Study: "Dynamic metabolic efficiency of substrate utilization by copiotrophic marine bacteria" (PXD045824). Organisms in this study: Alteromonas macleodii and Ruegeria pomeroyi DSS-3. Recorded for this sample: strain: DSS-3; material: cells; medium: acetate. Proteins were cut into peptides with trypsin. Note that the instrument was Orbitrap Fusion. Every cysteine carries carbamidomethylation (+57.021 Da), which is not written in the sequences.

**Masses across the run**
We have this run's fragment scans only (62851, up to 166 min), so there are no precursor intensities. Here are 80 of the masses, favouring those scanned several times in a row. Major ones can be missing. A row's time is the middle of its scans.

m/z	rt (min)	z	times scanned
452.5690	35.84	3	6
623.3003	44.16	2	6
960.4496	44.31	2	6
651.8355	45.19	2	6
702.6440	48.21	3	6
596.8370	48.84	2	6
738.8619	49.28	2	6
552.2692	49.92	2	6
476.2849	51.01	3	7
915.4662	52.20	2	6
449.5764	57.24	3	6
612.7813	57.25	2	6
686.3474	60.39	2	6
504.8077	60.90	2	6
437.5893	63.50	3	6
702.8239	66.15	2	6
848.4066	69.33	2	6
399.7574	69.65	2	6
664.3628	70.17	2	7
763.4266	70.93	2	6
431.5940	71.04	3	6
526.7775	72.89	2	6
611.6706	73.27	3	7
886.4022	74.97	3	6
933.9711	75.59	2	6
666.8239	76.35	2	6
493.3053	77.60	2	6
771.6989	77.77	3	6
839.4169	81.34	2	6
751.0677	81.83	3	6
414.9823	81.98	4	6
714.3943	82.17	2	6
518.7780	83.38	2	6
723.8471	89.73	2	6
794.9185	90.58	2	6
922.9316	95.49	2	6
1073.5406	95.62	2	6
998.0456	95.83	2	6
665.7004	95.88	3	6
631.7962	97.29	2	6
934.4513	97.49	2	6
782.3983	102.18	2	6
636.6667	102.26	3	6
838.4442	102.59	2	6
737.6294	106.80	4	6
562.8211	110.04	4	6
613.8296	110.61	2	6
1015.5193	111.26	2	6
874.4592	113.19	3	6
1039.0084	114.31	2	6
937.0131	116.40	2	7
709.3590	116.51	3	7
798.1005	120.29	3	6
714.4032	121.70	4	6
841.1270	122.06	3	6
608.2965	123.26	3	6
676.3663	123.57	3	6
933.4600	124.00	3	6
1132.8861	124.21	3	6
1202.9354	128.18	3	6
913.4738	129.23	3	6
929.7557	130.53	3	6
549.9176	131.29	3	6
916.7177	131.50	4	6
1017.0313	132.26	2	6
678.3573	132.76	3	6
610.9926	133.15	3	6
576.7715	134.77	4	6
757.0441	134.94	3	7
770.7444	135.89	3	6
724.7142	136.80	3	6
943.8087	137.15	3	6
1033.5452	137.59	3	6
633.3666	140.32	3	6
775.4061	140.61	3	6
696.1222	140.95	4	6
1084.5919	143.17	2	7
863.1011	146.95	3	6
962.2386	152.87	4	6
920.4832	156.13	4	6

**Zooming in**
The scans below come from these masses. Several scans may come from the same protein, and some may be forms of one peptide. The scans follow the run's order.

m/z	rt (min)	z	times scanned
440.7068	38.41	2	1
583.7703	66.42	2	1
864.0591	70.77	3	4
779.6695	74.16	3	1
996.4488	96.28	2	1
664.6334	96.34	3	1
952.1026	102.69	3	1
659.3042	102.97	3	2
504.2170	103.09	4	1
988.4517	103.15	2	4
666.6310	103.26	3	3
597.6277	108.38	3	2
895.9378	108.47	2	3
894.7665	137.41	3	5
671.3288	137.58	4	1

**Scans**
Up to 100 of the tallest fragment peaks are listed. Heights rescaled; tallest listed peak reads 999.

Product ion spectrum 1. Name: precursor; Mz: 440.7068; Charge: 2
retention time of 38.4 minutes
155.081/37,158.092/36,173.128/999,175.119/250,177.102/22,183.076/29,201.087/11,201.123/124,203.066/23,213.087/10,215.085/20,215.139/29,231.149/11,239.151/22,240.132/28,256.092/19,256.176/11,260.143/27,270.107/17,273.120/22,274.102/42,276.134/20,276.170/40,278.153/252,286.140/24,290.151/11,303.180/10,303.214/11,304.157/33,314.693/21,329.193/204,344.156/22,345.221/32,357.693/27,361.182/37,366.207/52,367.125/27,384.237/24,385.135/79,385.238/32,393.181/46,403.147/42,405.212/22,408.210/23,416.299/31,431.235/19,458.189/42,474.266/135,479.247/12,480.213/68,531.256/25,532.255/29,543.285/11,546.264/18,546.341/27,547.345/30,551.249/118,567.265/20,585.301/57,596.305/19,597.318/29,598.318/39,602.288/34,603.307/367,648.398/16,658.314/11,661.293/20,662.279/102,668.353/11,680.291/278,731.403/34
Assigned peaks: 278.153 is y2, 393.181 is y3, 480.213 is y4, 551.249 is y5, 680.291 is y6, 201.123 is b2, 260.143 is y2-H2O, 662.279 is y6-H2O, 173.128 is a2, 183.076 is int. EA-H2O, 201.087 is int. EA, 203.066 is int. SD, 256.092 is int. ASD-H2O, 274.102 is int. ASD, 403.147 is int. EASD
Peptide call: SIEASDMK
How sure: 99%
Source protein: Glutamine synthetase (glnA, Q5LR37)

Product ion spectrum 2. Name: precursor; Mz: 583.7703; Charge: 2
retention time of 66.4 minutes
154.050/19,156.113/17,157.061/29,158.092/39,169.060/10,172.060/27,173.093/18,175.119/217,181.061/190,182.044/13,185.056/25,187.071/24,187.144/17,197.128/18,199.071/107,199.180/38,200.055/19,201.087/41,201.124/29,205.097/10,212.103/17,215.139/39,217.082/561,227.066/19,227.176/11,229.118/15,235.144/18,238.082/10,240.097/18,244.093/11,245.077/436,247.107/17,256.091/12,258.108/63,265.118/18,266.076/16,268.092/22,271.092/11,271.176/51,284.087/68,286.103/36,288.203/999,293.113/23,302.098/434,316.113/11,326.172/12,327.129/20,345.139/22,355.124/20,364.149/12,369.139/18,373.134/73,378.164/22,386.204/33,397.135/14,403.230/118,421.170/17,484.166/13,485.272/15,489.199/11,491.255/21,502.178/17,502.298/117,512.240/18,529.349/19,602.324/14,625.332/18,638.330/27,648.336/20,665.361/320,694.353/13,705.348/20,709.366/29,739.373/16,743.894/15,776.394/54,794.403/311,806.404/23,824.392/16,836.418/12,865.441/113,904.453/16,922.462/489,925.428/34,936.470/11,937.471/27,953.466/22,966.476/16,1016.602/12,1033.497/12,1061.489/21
Assigned peaks: 175.119 is y1, 288.203 is y2, 403.230 is y3, 502.298 is y4, 665.361 is y5, 794.403 is y6, 865.441 is y7, 922.462 is y8, 245.077 is b2, 302.098 is b3, 373.134 is b4, 502.178 is b5, 158.092 is y1-NH3, 271.176 is y2-NH3, 386.204 is y3-NH3, 485.272 is y4-NH3, 648.336 is y5-NH3, 776.394 is y6-H2O, 904.453 is y8-H2O, 1033.497 is y9-H2O, 227.066 is b2-H2O, 284.087 is b3-H2O, 355.124 is b4-H2O, 484.166 is b5-H2O, 217.082 is a2, 345.139 is a4, 169.060 is int. EG-H2O, 173.093 is int. AE-CO, 187.071 is int. EG, 201.087 is int. AE, 201.124 is int. DI-CO, 229.118 is int. DI, 240.097 is int. EGA-H2O, 258.108 is int. EGA, 265.118 is int. EY-CO, 293.113 is int. EY, 364.149 is int. AEY, 378.164 is int. YVD, 421.170 is int. GAEY
Peptide call: DEGAEYVDIR
How sure: 99%
Source protein: Glutamine synthetase (glnA, Q5LR37)

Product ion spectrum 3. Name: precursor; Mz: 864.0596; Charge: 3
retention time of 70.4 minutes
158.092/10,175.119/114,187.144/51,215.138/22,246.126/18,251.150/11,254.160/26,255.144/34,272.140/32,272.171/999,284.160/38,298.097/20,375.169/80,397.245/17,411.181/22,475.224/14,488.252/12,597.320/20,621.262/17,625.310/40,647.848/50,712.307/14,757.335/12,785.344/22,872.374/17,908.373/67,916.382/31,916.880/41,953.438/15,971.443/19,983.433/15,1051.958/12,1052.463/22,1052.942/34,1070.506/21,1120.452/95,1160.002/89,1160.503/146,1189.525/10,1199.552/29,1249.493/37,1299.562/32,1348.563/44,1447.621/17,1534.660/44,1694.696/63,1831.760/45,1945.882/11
Assigned peaks: 175.119 is y1, 272.171 is y2, 983.433 is y17^2, 1051.958 is y18^2, 215.138 is b2, 375.169 is b3, 488.252 is b4, 625.310 is b5, 785.344 is b6, 872.374 is b7, 971.443 is b8, 1070.506 is b9, 1199.552 is b10, 1160.002 is b20^2, 158.092 is y1-NH3, 254.160 is y2-H2O, 255.144 is y2-NH3, 953.438 is b8-H2O, 187.144 is a2, 597.320 is a5, 251.150 is int. IH, 298.097 is int. HC, 411.181 is int. CIH, 1052.463 is y18^2 13C, 1160.503 is b20^2 13C
Peptide call: TICIHCSVVEPDTGEAYDRDPR
How sure: 99%
Source protein: Glutamine synthetase (glnA, Q5LR37)

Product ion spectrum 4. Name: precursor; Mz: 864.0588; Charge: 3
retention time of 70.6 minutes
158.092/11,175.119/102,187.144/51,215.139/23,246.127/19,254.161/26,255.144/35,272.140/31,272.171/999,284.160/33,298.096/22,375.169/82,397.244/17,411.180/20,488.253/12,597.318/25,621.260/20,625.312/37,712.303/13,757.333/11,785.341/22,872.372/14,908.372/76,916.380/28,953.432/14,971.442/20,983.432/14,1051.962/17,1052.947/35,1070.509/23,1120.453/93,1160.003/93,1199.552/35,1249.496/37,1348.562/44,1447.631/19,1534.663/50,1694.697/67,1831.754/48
The same precursor as scan 3 and at about the same time. The peaks in common include that scan's b8, b9, b10, b20^2, y1, y2, y17^2 and y18^2.
Assigned peaks: 175.119 is y1, 272.171 is y2, 983.432 is y17^2, 1051.962 is y18^2, 215.139 is b2, 375.169 is b3, 488.253 is b4, 625.312 is b5, 785.341 is b6, 872.372 is b7, 971.442 is b8, 1070.509 is b9, 1199.552 is b10, 1160.003 is b20^2, 158.092 is y1-NH3, 254.161 is y2-H2O, 255.144 is y2-NH3, 953.432 is b8-H2O, 187.144 is a2, 597.318 is a5, 298.096 is int. HC, 411.180 is int. CIH
Peptide call: TICIHCSVVEPDTGEAYDRDPR
How sure: 99%
Source protein: Glutamine synthetase (glnA, Q5LR37)

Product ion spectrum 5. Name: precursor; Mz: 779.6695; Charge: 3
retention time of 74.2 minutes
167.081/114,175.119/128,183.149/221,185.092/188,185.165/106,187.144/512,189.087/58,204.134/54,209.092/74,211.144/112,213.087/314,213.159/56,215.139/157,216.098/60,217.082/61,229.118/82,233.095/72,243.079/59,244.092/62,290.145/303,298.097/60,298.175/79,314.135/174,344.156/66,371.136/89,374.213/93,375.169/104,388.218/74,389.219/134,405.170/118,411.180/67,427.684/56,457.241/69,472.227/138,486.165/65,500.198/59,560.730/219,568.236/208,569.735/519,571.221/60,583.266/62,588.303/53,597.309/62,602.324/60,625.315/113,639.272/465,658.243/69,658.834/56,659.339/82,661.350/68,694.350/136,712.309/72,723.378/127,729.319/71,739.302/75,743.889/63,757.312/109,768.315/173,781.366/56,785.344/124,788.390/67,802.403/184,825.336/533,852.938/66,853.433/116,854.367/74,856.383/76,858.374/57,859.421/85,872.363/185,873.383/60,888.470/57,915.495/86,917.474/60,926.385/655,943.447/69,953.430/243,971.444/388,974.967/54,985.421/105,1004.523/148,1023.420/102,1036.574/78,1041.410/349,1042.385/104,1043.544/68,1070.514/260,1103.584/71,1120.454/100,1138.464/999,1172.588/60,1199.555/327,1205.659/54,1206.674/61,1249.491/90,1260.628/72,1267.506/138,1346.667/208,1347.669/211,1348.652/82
Compared with scan 4, the neutral mass is about 253.17 Da lighter. The peaks in common include that scan's b2, b3, b5, b6, b8, b9 and b10.
Assigned peaks: 290.145 is y2, 405.170 is y3, 568.236 is y4, 639.272 is y5, 768.315 is y6, 825.336 is y7, 926.385 is y8, 1041.410 is y9, 1138.464 is y10, 569.735 is y10^2, 1267.506 is y11, 215.139 is b2, 375.169 is b3, 625.315 is b5, 785.344 is b6, 971.444 is b8, 1070.514 is b9, 1199.555 is b10, 1120.454 is y10-H2O, 560.730 is y10-H2O^2, 1249.491 is y11-H2O, 854.367 is b7-H2O, 427.684 is b7-H2O^2, 953.430 is b8-H2O, 187.144 is a2, 943.447 is a8, 185.092 is int. PD-CO, 189.087 is int. DT-CO, 213.087 is int. PD, 217.082 is int. DT, 229.118 is int. VE, 298.097 is int. HC, 314.135 is int. PDT, 411.180 is int. CIH, 500.198 is int. PDTGE
Peptide call: TICIHCSVVEPDTGEAYDRD
How sure: 90%
Source protein: Glutamine synthetase (glnA, Q5LR37)

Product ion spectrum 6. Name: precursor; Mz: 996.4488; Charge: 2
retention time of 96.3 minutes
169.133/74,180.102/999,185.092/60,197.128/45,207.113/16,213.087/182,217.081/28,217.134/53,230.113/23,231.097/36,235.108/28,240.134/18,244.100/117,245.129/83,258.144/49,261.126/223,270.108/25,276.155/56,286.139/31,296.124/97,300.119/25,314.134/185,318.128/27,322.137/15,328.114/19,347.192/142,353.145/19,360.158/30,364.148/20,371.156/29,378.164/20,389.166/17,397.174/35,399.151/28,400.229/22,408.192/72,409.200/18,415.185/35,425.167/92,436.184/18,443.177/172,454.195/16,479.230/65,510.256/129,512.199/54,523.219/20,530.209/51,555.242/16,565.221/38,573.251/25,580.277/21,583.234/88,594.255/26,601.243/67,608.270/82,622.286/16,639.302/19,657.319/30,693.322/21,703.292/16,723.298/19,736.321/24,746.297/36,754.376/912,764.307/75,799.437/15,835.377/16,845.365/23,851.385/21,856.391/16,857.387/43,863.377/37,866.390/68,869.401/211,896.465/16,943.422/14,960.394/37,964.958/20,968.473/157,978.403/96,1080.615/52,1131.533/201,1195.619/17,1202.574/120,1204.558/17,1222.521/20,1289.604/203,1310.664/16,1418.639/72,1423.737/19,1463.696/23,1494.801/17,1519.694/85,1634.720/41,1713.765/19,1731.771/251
Assigned peaks: 276.155 is y2, 347.192 is y3, 510.256 is y4, 657.319 is y5, 754.376 is y6, 869.401 is y7, 968.473 is y8, 1131.533 is y9, 1202.574 is y10, 1289.604 is y11, 1418.639 is y12, 1519.694 is y13, 1634.720 is y14, 1731.771 is y15, 866.390 is y15^2, 261.126 is b2, 703.292 is b6, 258.144 is y2-H2O, 851.385 is y7-H2O, 1713.765 is y15-H2O, 857.387 is y15-H2O^2, 197.128 is b2-CH4SO, 639.302 is b6-CH4SO, 185.092 is int. PD-CO, 207.113 is int. AY-CO, 213.087 is int. PD, 217.081 is int. DT, 217.134 is int. PF-CO, 231.097 is int. TE, 235.108 is int. AY, 245.129 is int. PF, 296.124 is int. PDT-H2O, 300.119 is int. TES-H2O, 314.134 is int. PDT, 318.128 is int. TES, 322.137 is int. SAY, 360.158 is int. DPF, 364.148 is int. YAE, 378.164 is int. YVD, 389.166 is int. TESA, 408.192 is int. PFY, 443.177 is int. PDTE, 479.230 is int. PFYA, 523.219 is int. DPFY, 530.209 is int. PDTES, 601.243 is int. PDTESA, 608.270 is int. PFYAE
Peptide call: LM(ox)PDTESAYVDPFYAEK
How sure: 99%
Source protein: Glutamine synthetase (glnA, Q5LR37)

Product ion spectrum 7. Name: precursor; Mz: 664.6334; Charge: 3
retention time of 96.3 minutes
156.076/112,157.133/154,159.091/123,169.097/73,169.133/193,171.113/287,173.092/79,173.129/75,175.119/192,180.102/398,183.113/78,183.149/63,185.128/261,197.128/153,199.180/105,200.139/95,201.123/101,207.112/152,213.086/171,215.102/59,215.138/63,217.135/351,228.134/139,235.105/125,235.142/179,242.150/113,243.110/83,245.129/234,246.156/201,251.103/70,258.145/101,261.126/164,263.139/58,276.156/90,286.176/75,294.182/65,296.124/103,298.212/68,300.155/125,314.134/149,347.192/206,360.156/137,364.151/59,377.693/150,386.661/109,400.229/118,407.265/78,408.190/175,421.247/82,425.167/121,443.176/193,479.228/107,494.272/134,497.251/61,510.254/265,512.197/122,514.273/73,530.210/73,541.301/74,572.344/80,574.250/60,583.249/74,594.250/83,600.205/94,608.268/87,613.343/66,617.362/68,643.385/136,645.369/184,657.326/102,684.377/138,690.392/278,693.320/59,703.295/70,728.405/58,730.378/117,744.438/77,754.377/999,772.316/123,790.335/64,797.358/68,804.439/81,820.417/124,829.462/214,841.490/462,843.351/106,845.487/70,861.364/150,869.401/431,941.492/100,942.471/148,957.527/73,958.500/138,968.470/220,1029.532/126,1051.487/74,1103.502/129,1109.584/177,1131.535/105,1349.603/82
The same neutral mass as scan 6, in a different charge state and at about the same time. The peaks in common include that scan's y2, y3, y4, y5, y6, y7, y8 and y9.
Assigned peaks: 276.156 is y2, 347.192 is y3, 510.254 is y4, 657.326 is y5, 754.377 is y6, 377.693 is y6^2, 869.401 is y7, 968.470 is y8, 1131.535 is y9, 261.126 is b2, 574.250 is b5, 703.295 is b6, 790.335 is b7, 861.364 is b8, 258.145 is y2-H2O, 197.128 is b2-CH4SO, 294.182 is b3-CH4SO, 772.316 is b7-H2O, 843.351 is b8-H2O, 296.124 is int. PDT-H2O, 314.134 is int. PDT, 360.156 is int. DPF, 364.151 is int. YAE, 408.190 is int. PFY, 443.176 is int. PDTE, 479.228 is int. PFYA, 530.210 is int. PDTES, 608.268 is int. PFYAE
Peptide call: LM(ox)PDTESAYVDPFYAEK
How sure: 99%
Source protein: Glutamine synthetase (glnA, Q5LR37)
Likely also present: LALAEVNAALDAR/2 at m/z 663.87, with 175.119 is y1, 185.128 is b2, 246.156 is y2, 298.212 is b3, 730.378 is y7, 958.500 is y9, 1029.532 is y10

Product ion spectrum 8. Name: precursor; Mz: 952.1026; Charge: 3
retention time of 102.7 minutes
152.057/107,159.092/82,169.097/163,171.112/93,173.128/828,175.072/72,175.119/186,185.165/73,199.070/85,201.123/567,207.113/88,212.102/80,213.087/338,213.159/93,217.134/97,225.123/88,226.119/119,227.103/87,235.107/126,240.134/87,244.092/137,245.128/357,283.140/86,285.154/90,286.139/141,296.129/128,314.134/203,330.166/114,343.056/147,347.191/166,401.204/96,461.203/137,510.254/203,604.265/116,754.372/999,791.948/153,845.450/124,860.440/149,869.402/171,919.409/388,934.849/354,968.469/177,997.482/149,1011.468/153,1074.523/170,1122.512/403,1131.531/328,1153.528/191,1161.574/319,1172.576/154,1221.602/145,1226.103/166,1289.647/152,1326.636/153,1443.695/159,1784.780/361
Assigned peaks: 347.191 is y3, 510.254 is y4, 754.372 is y6, 869.402 is y7, 968.469 is y8, 1131.531 is y9, 201.123 is b2, 330.166 is b3, 401.204 is b4, 1122.512 is b10, 173.128 is a2, 314.134 is int. PDT
Peptide call: SIEASDMKLM(ox)PDTESAYVDPFYAEK via the M+1 peak
How sure: 55%
Runners-up: SIEASDM(ox)KLMPDTESAYVDPFYAEK via the M+1 peak (35%)
Source protein: Glutamine synthetase (glnA, Q5LR37)

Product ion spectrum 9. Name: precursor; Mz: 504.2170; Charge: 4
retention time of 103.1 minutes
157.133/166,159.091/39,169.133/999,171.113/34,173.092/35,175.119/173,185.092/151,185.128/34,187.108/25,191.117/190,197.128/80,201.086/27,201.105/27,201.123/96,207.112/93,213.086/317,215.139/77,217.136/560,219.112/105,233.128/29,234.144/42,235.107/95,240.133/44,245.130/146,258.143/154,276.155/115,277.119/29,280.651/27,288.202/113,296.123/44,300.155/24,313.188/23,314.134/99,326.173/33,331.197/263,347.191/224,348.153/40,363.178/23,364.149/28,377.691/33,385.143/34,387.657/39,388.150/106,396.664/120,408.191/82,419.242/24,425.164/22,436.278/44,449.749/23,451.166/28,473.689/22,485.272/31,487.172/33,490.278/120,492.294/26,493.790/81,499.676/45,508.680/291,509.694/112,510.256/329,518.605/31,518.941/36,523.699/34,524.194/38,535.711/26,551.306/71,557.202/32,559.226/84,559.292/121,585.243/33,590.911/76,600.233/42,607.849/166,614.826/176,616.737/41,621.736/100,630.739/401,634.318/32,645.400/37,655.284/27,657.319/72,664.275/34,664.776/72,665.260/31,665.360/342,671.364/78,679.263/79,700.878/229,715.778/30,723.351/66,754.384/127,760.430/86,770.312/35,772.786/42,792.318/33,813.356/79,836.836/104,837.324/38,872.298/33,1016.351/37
Relative to scan 6, the neutral mass is about 21.96 Da heavier. Recurring here: scan 6's y2, y3, y4, y5 and y6.
Assigned peaks: 276.155 is y2, 347.191 is y3, 510.256 is y4, 657.319 is y5, 754.384 is y6, 377.691 is y6^2, 585.243 is y9^2, 664.275 is y11^2, 836.836 is y14^2, 245.130 is b2, 258.143 is y2-H2O, 770.312 is y13-H2O^2, 217.136 is a2, 296.123 is int. PDT-H2O, 314.134 is int. PDT, 364.149 is int. YAE, 408.191 is int. PFY
Peptide call: LMPDTESAYVDPFYAEK + a calcium ion in place of two protons (+37.947 Da) (site open)
How sure: 90%
Source protein: Glutamine synthetase (glnA, Q5LR37)

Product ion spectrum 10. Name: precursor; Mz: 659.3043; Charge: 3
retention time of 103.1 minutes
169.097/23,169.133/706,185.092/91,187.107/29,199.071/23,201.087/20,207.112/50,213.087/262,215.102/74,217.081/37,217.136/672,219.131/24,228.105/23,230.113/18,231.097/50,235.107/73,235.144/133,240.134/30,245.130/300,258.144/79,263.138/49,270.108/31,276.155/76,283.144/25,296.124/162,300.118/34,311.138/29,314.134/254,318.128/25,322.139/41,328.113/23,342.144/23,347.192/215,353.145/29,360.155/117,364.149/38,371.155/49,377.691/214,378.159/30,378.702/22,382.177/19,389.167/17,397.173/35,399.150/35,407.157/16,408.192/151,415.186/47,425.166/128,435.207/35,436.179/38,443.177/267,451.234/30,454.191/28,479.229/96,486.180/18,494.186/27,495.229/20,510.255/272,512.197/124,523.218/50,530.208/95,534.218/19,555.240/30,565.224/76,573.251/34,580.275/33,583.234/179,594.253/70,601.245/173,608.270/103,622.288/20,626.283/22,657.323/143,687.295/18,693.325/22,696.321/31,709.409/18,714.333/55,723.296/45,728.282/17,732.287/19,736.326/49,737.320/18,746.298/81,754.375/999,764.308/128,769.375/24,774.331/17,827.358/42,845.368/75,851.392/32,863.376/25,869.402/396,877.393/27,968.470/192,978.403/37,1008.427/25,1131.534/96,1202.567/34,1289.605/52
Relative to scan 7, this peptide measures about 15.99 Da lighter. Recurring here: scan 7's y3, y4, y5, y6, y6^2, y7, y8 and y9. Shifted by that mass: that scan's b6 to 687.295, b7 to 774.331, b8 to 845.368.
Assigned peaks: 276.155 is y2, 347.192 is y3, 510.255 is y4, 657.323 is y5, 754.375 is y6, 377.691 is y6^2, 869.402 is y7, 435.207 is y7^2, 968.470 is y8, 1131.534 is y9, 1202.567 is y10, 1289.605 is y11, 245.130 is b2, 687.295 is b6, 774.331 is b7, 845.368 is b8, 1008.427 is b9, 258.144 is y2-H2O, 851.392 is y7-H2O, 827.358 is b8-H2O, 217.136 is a2, 185.092 is int. PD-CO, 187.107 is int. VD-CO, 199.071 is int. DT-H2O, 201.087 is int. AE, 207.112 is int. AY-CO, 213.087 is int. PD, 215.102 is int. VD, 217.081 is int. DT, 231.097 is int. TE, 235.107 is int. AY, 235.144 is int. YV-CO, 263.138 is int. YV, 283.144 is int. FY-CO, 296.124 is int. PDT-H2O, 300.118 is int. TES-H2O, 311.138 is int. FY, 314.134 is int. PDT, 318.128 is int. TES, 322.139 is int. SAY, 360.155 is int. DPF, 364.149 is int. YAE, 382.177 is int. FYA, 389.167 is int. TESA, 408.192 is int. PFY, 443.177 is int. PDTE, 479.229 is int. PFYA, 523.218 is int. DPFY, 530.208 is int. PDTES, 601.245 is int. PDTESA, 608.270 is int. PFYAE
Peptide call: LMPDTESAYVDPFYAEK
How sure: 99%
Source protein: Glutamine synthetase (glnA, Q5LR37)

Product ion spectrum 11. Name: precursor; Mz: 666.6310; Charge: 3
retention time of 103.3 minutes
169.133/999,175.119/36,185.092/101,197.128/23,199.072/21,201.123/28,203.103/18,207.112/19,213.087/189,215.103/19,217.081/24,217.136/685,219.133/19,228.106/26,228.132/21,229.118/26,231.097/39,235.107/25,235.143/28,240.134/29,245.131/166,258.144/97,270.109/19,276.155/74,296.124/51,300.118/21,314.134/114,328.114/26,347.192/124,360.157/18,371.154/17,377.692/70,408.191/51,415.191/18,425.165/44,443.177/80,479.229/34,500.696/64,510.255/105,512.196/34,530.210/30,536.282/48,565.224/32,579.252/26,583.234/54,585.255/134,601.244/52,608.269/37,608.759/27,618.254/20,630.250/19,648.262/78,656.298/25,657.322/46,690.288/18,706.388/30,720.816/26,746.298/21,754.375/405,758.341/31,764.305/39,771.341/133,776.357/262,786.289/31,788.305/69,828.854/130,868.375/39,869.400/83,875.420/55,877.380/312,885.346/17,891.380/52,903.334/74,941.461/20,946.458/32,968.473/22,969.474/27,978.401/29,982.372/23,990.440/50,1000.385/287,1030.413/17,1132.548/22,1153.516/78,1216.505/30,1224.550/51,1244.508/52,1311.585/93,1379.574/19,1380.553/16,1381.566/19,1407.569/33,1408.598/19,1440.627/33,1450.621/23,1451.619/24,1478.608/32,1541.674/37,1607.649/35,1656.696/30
Assigned peaks: none made
Peptide call: no peptide assigned

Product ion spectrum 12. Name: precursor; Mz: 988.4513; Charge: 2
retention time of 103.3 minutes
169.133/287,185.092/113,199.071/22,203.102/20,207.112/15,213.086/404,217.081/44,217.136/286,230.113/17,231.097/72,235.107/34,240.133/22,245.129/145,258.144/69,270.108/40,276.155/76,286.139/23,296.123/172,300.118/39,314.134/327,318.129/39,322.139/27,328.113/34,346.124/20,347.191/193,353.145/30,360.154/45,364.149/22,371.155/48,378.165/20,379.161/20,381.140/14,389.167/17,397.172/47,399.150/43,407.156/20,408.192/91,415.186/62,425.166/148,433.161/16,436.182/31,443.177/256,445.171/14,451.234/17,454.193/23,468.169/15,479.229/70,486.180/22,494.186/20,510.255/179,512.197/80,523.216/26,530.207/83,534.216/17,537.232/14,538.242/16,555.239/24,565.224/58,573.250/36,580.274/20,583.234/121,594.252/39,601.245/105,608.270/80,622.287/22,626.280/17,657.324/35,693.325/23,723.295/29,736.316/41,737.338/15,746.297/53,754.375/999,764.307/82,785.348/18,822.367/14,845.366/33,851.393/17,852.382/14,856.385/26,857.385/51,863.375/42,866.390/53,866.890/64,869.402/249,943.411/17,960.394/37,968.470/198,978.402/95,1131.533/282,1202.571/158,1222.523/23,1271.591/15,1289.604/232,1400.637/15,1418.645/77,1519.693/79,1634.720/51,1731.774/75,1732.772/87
The same neutral mass as scan 10, at another charge and at about the same time. Shared peaks include that scan's y4, y5, y6, y7, y8, y9, y10 and y11.
Assigned peaks: 276.155 is y2, 347.191 is y3, 510.255 is y4, 657.324 is y5, 754.375 is y6, 869.402 is y7, 968.470 is y8, 1131.533 is y9, 1202.571 is y10, 1289.604 is y11, 1418.645 is y12, 1519.693 is y13, 1634.720 is y14, 1731.774 is y15, 866.390 is y15^2, 245.129 is b2, 845.366 is b8, 1222.523 is b11, 258.144 is y2-H2O, 851.393 is y7-H2O, 852.382 is y7-NH3, 1271.591 is y11-H2O, 1400.637 is y12-H2O, 857.385 is y15-H2O^2, 217.136 is a2, 185.092 is int. PD-CO, 199.071 is int. DT-H2O, 203.102 is int. TE-CO, 207.112 is int. AY-CO, 213.086 is int. PD, 217.081 is int. DT, 231.097 is int. TE, 235.107 is int. AY, 296.123 is int. PDT-H2O, 300.118 is int. TES-H2O, 314.134 is int. PDT, 318.129 is int. TES, 322.139 is int. SAY, 328.113 is int. DTE-H2O, 346.124 is int. DTE, 360.154 is int. DPF, 364.149 is int. YAE, 378.165 is int. YVD, 389.167 is int. TESA, 408.192 is int. PFY, 443.177 is int. PDTE, 445.171 is int. MPDT, 479.229 is int. PFYA, 523.216 is int. DPFY, 530.207 is int. PDTES, 601.245 is int. PDTESA, 608.270 is int. PFYAE, 866.890 is y15^2 13C, 1732.772 is y15 13C
Peptide call: LMPDTESAYVDPFYAEK
How sure: 99%
Source protein: Glutamine synthetase (glnA, Q5LR37)

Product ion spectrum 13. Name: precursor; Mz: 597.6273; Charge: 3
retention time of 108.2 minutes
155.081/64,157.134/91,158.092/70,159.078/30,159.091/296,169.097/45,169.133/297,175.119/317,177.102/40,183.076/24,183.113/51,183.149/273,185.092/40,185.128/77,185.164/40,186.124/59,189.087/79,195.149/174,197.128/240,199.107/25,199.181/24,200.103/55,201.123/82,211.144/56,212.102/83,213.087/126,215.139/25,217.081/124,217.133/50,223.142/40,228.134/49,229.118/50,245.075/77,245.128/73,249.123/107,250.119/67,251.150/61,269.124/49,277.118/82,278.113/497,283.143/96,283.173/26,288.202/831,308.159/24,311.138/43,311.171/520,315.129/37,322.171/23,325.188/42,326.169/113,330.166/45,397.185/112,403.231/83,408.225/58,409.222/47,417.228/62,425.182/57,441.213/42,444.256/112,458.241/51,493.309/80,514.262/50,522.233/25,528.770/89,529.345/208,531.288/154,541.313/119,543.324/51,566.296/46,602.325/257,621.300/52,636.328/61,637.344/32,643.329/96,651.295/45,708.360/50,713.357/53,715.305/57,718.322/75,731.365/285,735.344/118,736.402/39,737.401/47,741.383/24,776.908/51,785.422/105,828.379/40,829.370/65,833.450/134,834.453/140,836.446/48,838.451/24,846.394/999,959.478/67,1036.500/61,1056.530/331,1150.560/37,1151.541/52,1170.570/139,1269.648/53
Assigned peaks: 175.119 is y1, 288.202 is y2, 403.231 is y3, 531.288 is y4, 602.325 is y5, 731.365 is y6, 846.394 is y7, 959.478 is y8, 1056.530 is y9, 528.770 is y9^2, 1170.570 is y10, 1269.648 is y11, 278.113 is b3, 425.182 is b4, 522.233 is b5, 621.300 is b6, 735.344 is b7, 158.092 is y1-NH3, 514.262 is y4-NH3, 713.357 is y6-H2O, 828.379 is y7-H2O, 829.370 is y7-NH3, 718.322 is b7-NH3, 250.119 is a3, 397.185 is a4, 169.133 is int. PV-CO, 183.149 is int. PI-CO, 197.128 is int. PV, 200.103 is int. AQ, 201.123 is int. ID-CO, 211.144 is int. PI, 212.102 is int. NP, 217.081 is int. DE-CO, 217.133 is int. FP-CO, 229.118 is int. ID, 245.075 is int. DE, 245.128 is int. FP, 283.143 is int. YF-CO, 311.138 is int. YF, 311.171 is int. PVN, 315.129 is int. AQD, 325.188 is int. NPI, 326.169 is int. PID, 408.225 is int. PVNP, 458.241 is int. FPVN
Peptide call: GGYFPVNPIDEAQDLR
How sure: 99%
Source protein: Glutamine synthetase (glnA, Q5LR37)

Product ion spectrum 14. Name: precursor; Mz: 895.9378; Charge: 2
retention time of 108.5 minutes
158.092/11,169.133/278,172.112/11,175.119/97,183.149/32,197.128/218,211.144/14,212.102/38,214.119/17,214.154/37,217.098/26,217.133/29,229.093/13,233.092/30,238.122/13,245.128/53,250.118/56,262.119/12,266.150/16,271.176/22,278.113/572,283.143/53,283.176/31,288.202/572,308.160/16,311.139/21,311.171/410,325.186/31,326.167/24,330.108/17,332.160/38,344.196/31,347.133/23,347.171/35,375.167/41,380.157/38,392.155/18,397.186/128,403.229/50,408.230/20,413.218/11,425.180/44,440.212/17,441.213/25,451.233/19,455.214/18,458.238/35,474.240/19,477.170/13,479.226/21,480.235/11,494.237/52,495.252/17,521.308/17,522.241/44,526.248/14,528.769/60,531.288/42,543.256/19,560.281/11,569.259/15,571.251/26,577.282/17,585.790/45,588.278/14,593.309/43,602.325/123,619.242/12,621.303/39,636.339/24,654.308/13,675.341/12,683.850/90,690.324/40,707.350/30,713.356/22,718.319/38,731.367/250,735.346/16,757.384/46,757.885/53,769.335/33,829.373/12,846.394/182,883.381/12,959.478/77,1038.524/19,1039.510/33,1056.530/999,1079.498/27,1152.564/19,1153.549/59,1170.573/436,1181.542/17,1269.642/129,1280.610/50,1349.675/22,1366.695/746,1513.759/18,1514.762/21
Same neutral mass as scan 13, in a different charge state and at about the same time. Shared peaks include that scan's y5, y6, y7, y8, y9, y9^2, y10 and y11.
Assigned peaks: 175.119 is y1, 288.202 is y2, 403.229 is y3, 531.288 is y4, 602.325 is y5, 731.367 is y6, 846.394 is y7, 959.478 is y8, 1056.530 is y9, 528.769 is y9^2, 1170.573 is y10, 585.790 is y10^2, 1269.642 is y11, 1366.695 is y12, 683.850 is y12^2, 1513.759 is y13, 757.384 is y13^2, 278.113 is b3, 425.180 is b4, 621.303 is b6, 735.346 is b7, 158.092 is y1-NH3, 271.176 is y2-NH3, 713.356 is y6-H2O, 829.373 is y7-NH3, 1038.524 is y9-H2O, 1039.510 is y9-NH3, 1152.564 is y10-H2O, 1153.549 is y10-NH3, 577.282 is y10-NH3^2, 1349.675 is y12-NH3, 675.341 is y12-NH3^2, 718.319 is b7-NH3, 250.118 is a3, 397.186 is a4, 593.309 is a6, 707.350 is a7, 169.133 is int. PV-CO, 183.149 is int. PI-CO, 197.128 is int. PV, 211.144 is int. PI, 212.102 is int. NP, 214.119 is int. VN, 217.133 is int. FP-CO, 245.128 is int. FP, 283.143 is int. YF-CO, 311.139 is int. YF, 311.171 is int. PVN, 325.186 is int. NPI, 344.196 is int. FPV, 440.212 is int. NPID, 455.214 is int. PIDE, 458.238 is int. FPVN, 521.308 is int. PVNPI, 526.248 is int. PIDEA, 654.308 is int. PIDEAQ, 757.885 is y13^2 13C, 1514.762 is y13 13C
Peptide call: GGYFPVNPIDEAQDLR
How sure: 99%
Source protein: Glutamine synthetase (glnA, Q5LR37)

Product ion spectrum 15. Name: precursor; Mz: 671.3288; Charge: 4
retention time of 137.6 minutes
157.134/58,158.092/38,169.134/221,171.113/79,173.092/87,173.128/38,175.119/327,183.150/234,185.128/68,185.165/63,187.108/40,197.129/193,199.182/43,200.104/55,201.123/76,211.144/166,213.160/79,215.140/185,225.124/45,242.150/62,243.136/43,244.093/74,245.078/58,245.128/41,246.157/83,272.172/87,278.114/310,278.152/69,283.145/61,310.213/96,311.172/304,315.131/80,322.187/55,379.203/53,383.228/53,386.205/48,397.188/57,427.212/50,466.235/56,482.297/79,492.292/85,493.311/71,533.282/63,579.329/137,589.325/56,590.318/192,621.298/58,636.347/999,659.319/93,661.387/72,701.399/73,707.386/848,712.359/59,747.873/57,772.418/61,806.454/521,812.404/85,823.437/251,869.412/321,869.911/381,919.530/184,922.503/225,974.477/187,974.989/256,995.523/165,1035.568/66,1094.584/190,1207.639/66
Relative to scan 14, this peptide measures about 891.43 Da heavier. Recurring here: scan 14's b3 and b6. Moved by the same mass, divided by the ion's charge: that scan's y9^2 to 974.477 (y17^2 here).
Assigned peaks: 278.152 is y2, 379.203 is y3, 466.235 is y4, 590.318 is y10^2, 869.412 is y15^2, 974.477 is y17^2, 278.114 is b3, 621.298 is b6, 869.911 is y15^2 13C
Peptide call: GGYFPVNPIDEAQDLRAEMLSTMK
How sure: 90%
Source protein: Glutamine synthetase (glnA, Q5LR37)
Likely also present: TAPLVAQAGADVLVAGSAVFR/3 at m/z 671.71, with 173.092 is b2, 175.119 is y1, 322.187 is y2, 383.228 is b4, 482.297 is b5, 492.292 is y4, 579.329 is y5, 636.347 is y6, 707.386 is y7, 806.454 is y8, 995.523 is b11, 1094.584 is b12

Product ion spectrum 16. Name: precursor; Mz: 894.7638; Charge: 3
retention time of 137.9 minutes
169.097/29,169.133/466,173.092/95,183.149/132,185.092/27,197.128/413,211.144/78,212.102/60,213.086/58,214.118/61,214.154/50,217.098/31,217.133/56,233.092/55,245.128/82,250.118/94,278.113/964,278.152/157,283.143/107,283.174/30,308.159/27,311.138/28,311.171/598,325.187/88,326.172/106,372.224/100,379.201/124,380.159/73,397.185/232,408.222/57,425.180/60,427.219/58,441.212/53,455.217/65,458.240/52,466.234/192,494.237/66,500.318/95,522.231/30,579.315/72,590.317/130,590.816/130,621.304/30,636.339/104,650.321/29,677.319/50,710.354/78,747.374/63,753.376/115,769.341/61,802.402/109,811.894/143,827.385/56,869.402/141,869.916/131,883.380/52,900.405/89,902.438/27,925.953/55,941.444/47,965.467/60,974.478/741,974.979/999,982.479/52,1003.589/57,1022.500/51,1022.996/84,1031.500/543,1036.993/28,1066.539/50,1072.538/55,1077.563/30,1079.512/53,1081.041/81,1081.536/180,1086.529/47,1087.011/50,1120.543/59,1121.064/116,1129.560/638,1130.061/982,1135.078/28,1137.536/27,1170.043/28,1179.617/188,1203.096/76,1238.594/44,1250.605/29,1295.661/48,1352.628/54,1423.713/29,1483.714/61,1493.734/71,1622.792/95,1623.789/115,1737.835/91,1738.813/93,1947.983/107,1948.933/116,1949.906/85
Same neutral mass as scan 15, in a different charge state and at about the same time. Shared peaks include scan 15's b3, b6, y2, y3, y4, y10^2, y15^2 and y17^2.
Assigned peaks: 278.152 is y2, 379.201 is y3, 466.234 is y4, 579.315 is y5, 710.354 is y6, 1066.539 is y9, 1179.617 is y10, 590.317 is y10^2, 1493.734 is y13, 747.374 is y13^2, 1622.792 is y14, 811.894 is y14^2, 1737.835 is y15, 869.402 is y15^2, 925.953 is y16^2, 1947.983 is y17, 974.478 is y17^2, 1031.500 is y18^2, 1081.041 is y19^2, 1129.560 is y20^2, 802.402 is y21^3, 278.113 is b3, 425.180 is b4, 522.231 is b5, 621.304 is b6, 1203.096 is b22^2, 965.467 is y17-H2O^2, 1022.500 is y18-H2O^2, 1022.996 is y18-NH3^2, 1072.538 is y19-NH3^2, 1120.543 is y20-H2O^2, 1121.064 is y20-NH3^2, 250.118 is a3, 397.185 is a4, 494.237 is a5, 169.133 is int. PV-CO, 183.149 is int. PI-CO, 197.128 is int. PV, 211.144 is int. PI, 212.102 is int. NP, 214.118 is int. VN, 217.133 is int. FP-CO, 245.128 is int. FP, 283.143 is int. YF-CO, 311.138 is int. YF, 311.171 is int. PVN, 325.187 is int. NPI, 326.172 is int. PID, 408.222 is int. PVNP, 458.240 is int. FPVN, 636.339 is int. PVNPID, 590.816 is y10^2 13C, 974.979 is y17^2 13C, 1081.536 is y19^2 13C, 1130.061 is y20^2 13C, 1623.789 is y14 13C
Peptide call: GGYFPVNPIDEAQDLRAEMLSTMK
How sure: 99%
Source protein: Glutamine synthetase (glnA, Q5LR37)

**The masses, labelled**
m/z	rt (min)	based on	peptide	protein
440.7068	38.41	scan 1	SIEASDMK	glnA
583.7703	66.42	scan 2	DEGAEYVDIR	glnA
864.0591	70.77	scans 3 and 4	TICIHCSVVEPDTGEAYDRDPR	glnA
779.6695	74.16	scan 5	TICIHCSVVEPDTGEAYDRD	glnA
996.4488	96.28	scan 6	LM(ox)PDTESAYVDPFYAEK	glnA
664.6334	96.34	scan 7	LM(ox)PDTESAYVDPFYAEK	glnA
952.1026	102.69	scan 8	SIEASDMKLM(ox)PDTESAYVDPFYAEK via the M+1 peak (site uncertain)	glnA
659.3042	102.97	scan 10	LMPDTESAYVDPFYAEK	glnA
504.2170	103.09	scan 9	LMPDTESAYVDPFYAEK plus a calcium ion in place of two protons (+37.947 Da), site not determined	glnA
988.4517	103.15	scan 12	LMPDTESAYVDPFYAEK	glnA
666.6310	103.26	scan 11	unlabelled	-
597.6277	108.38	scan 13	GGYFPVNPIDEAQDLR	glnA
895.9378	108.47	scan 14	GGYFPVNPIDEAQDLR	glnA
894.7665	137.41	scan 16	GGYFPVNPIDEAQDLRAEMLSTMK	glnA
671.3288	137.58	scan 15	GGYFPVNPIDEAQDLRAEMLSTMK	glnA

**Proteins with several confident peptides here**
- Scans 1, 2, 3, 4, 5, 6, 7, 8, 9, 10, 12, 13, 14, 15 and 16: 8 peptides of Glutamine synthetase (glnA, Q5LR37). These scans cover residues 12-21, 60-106 and 178-201 of its 468 residues.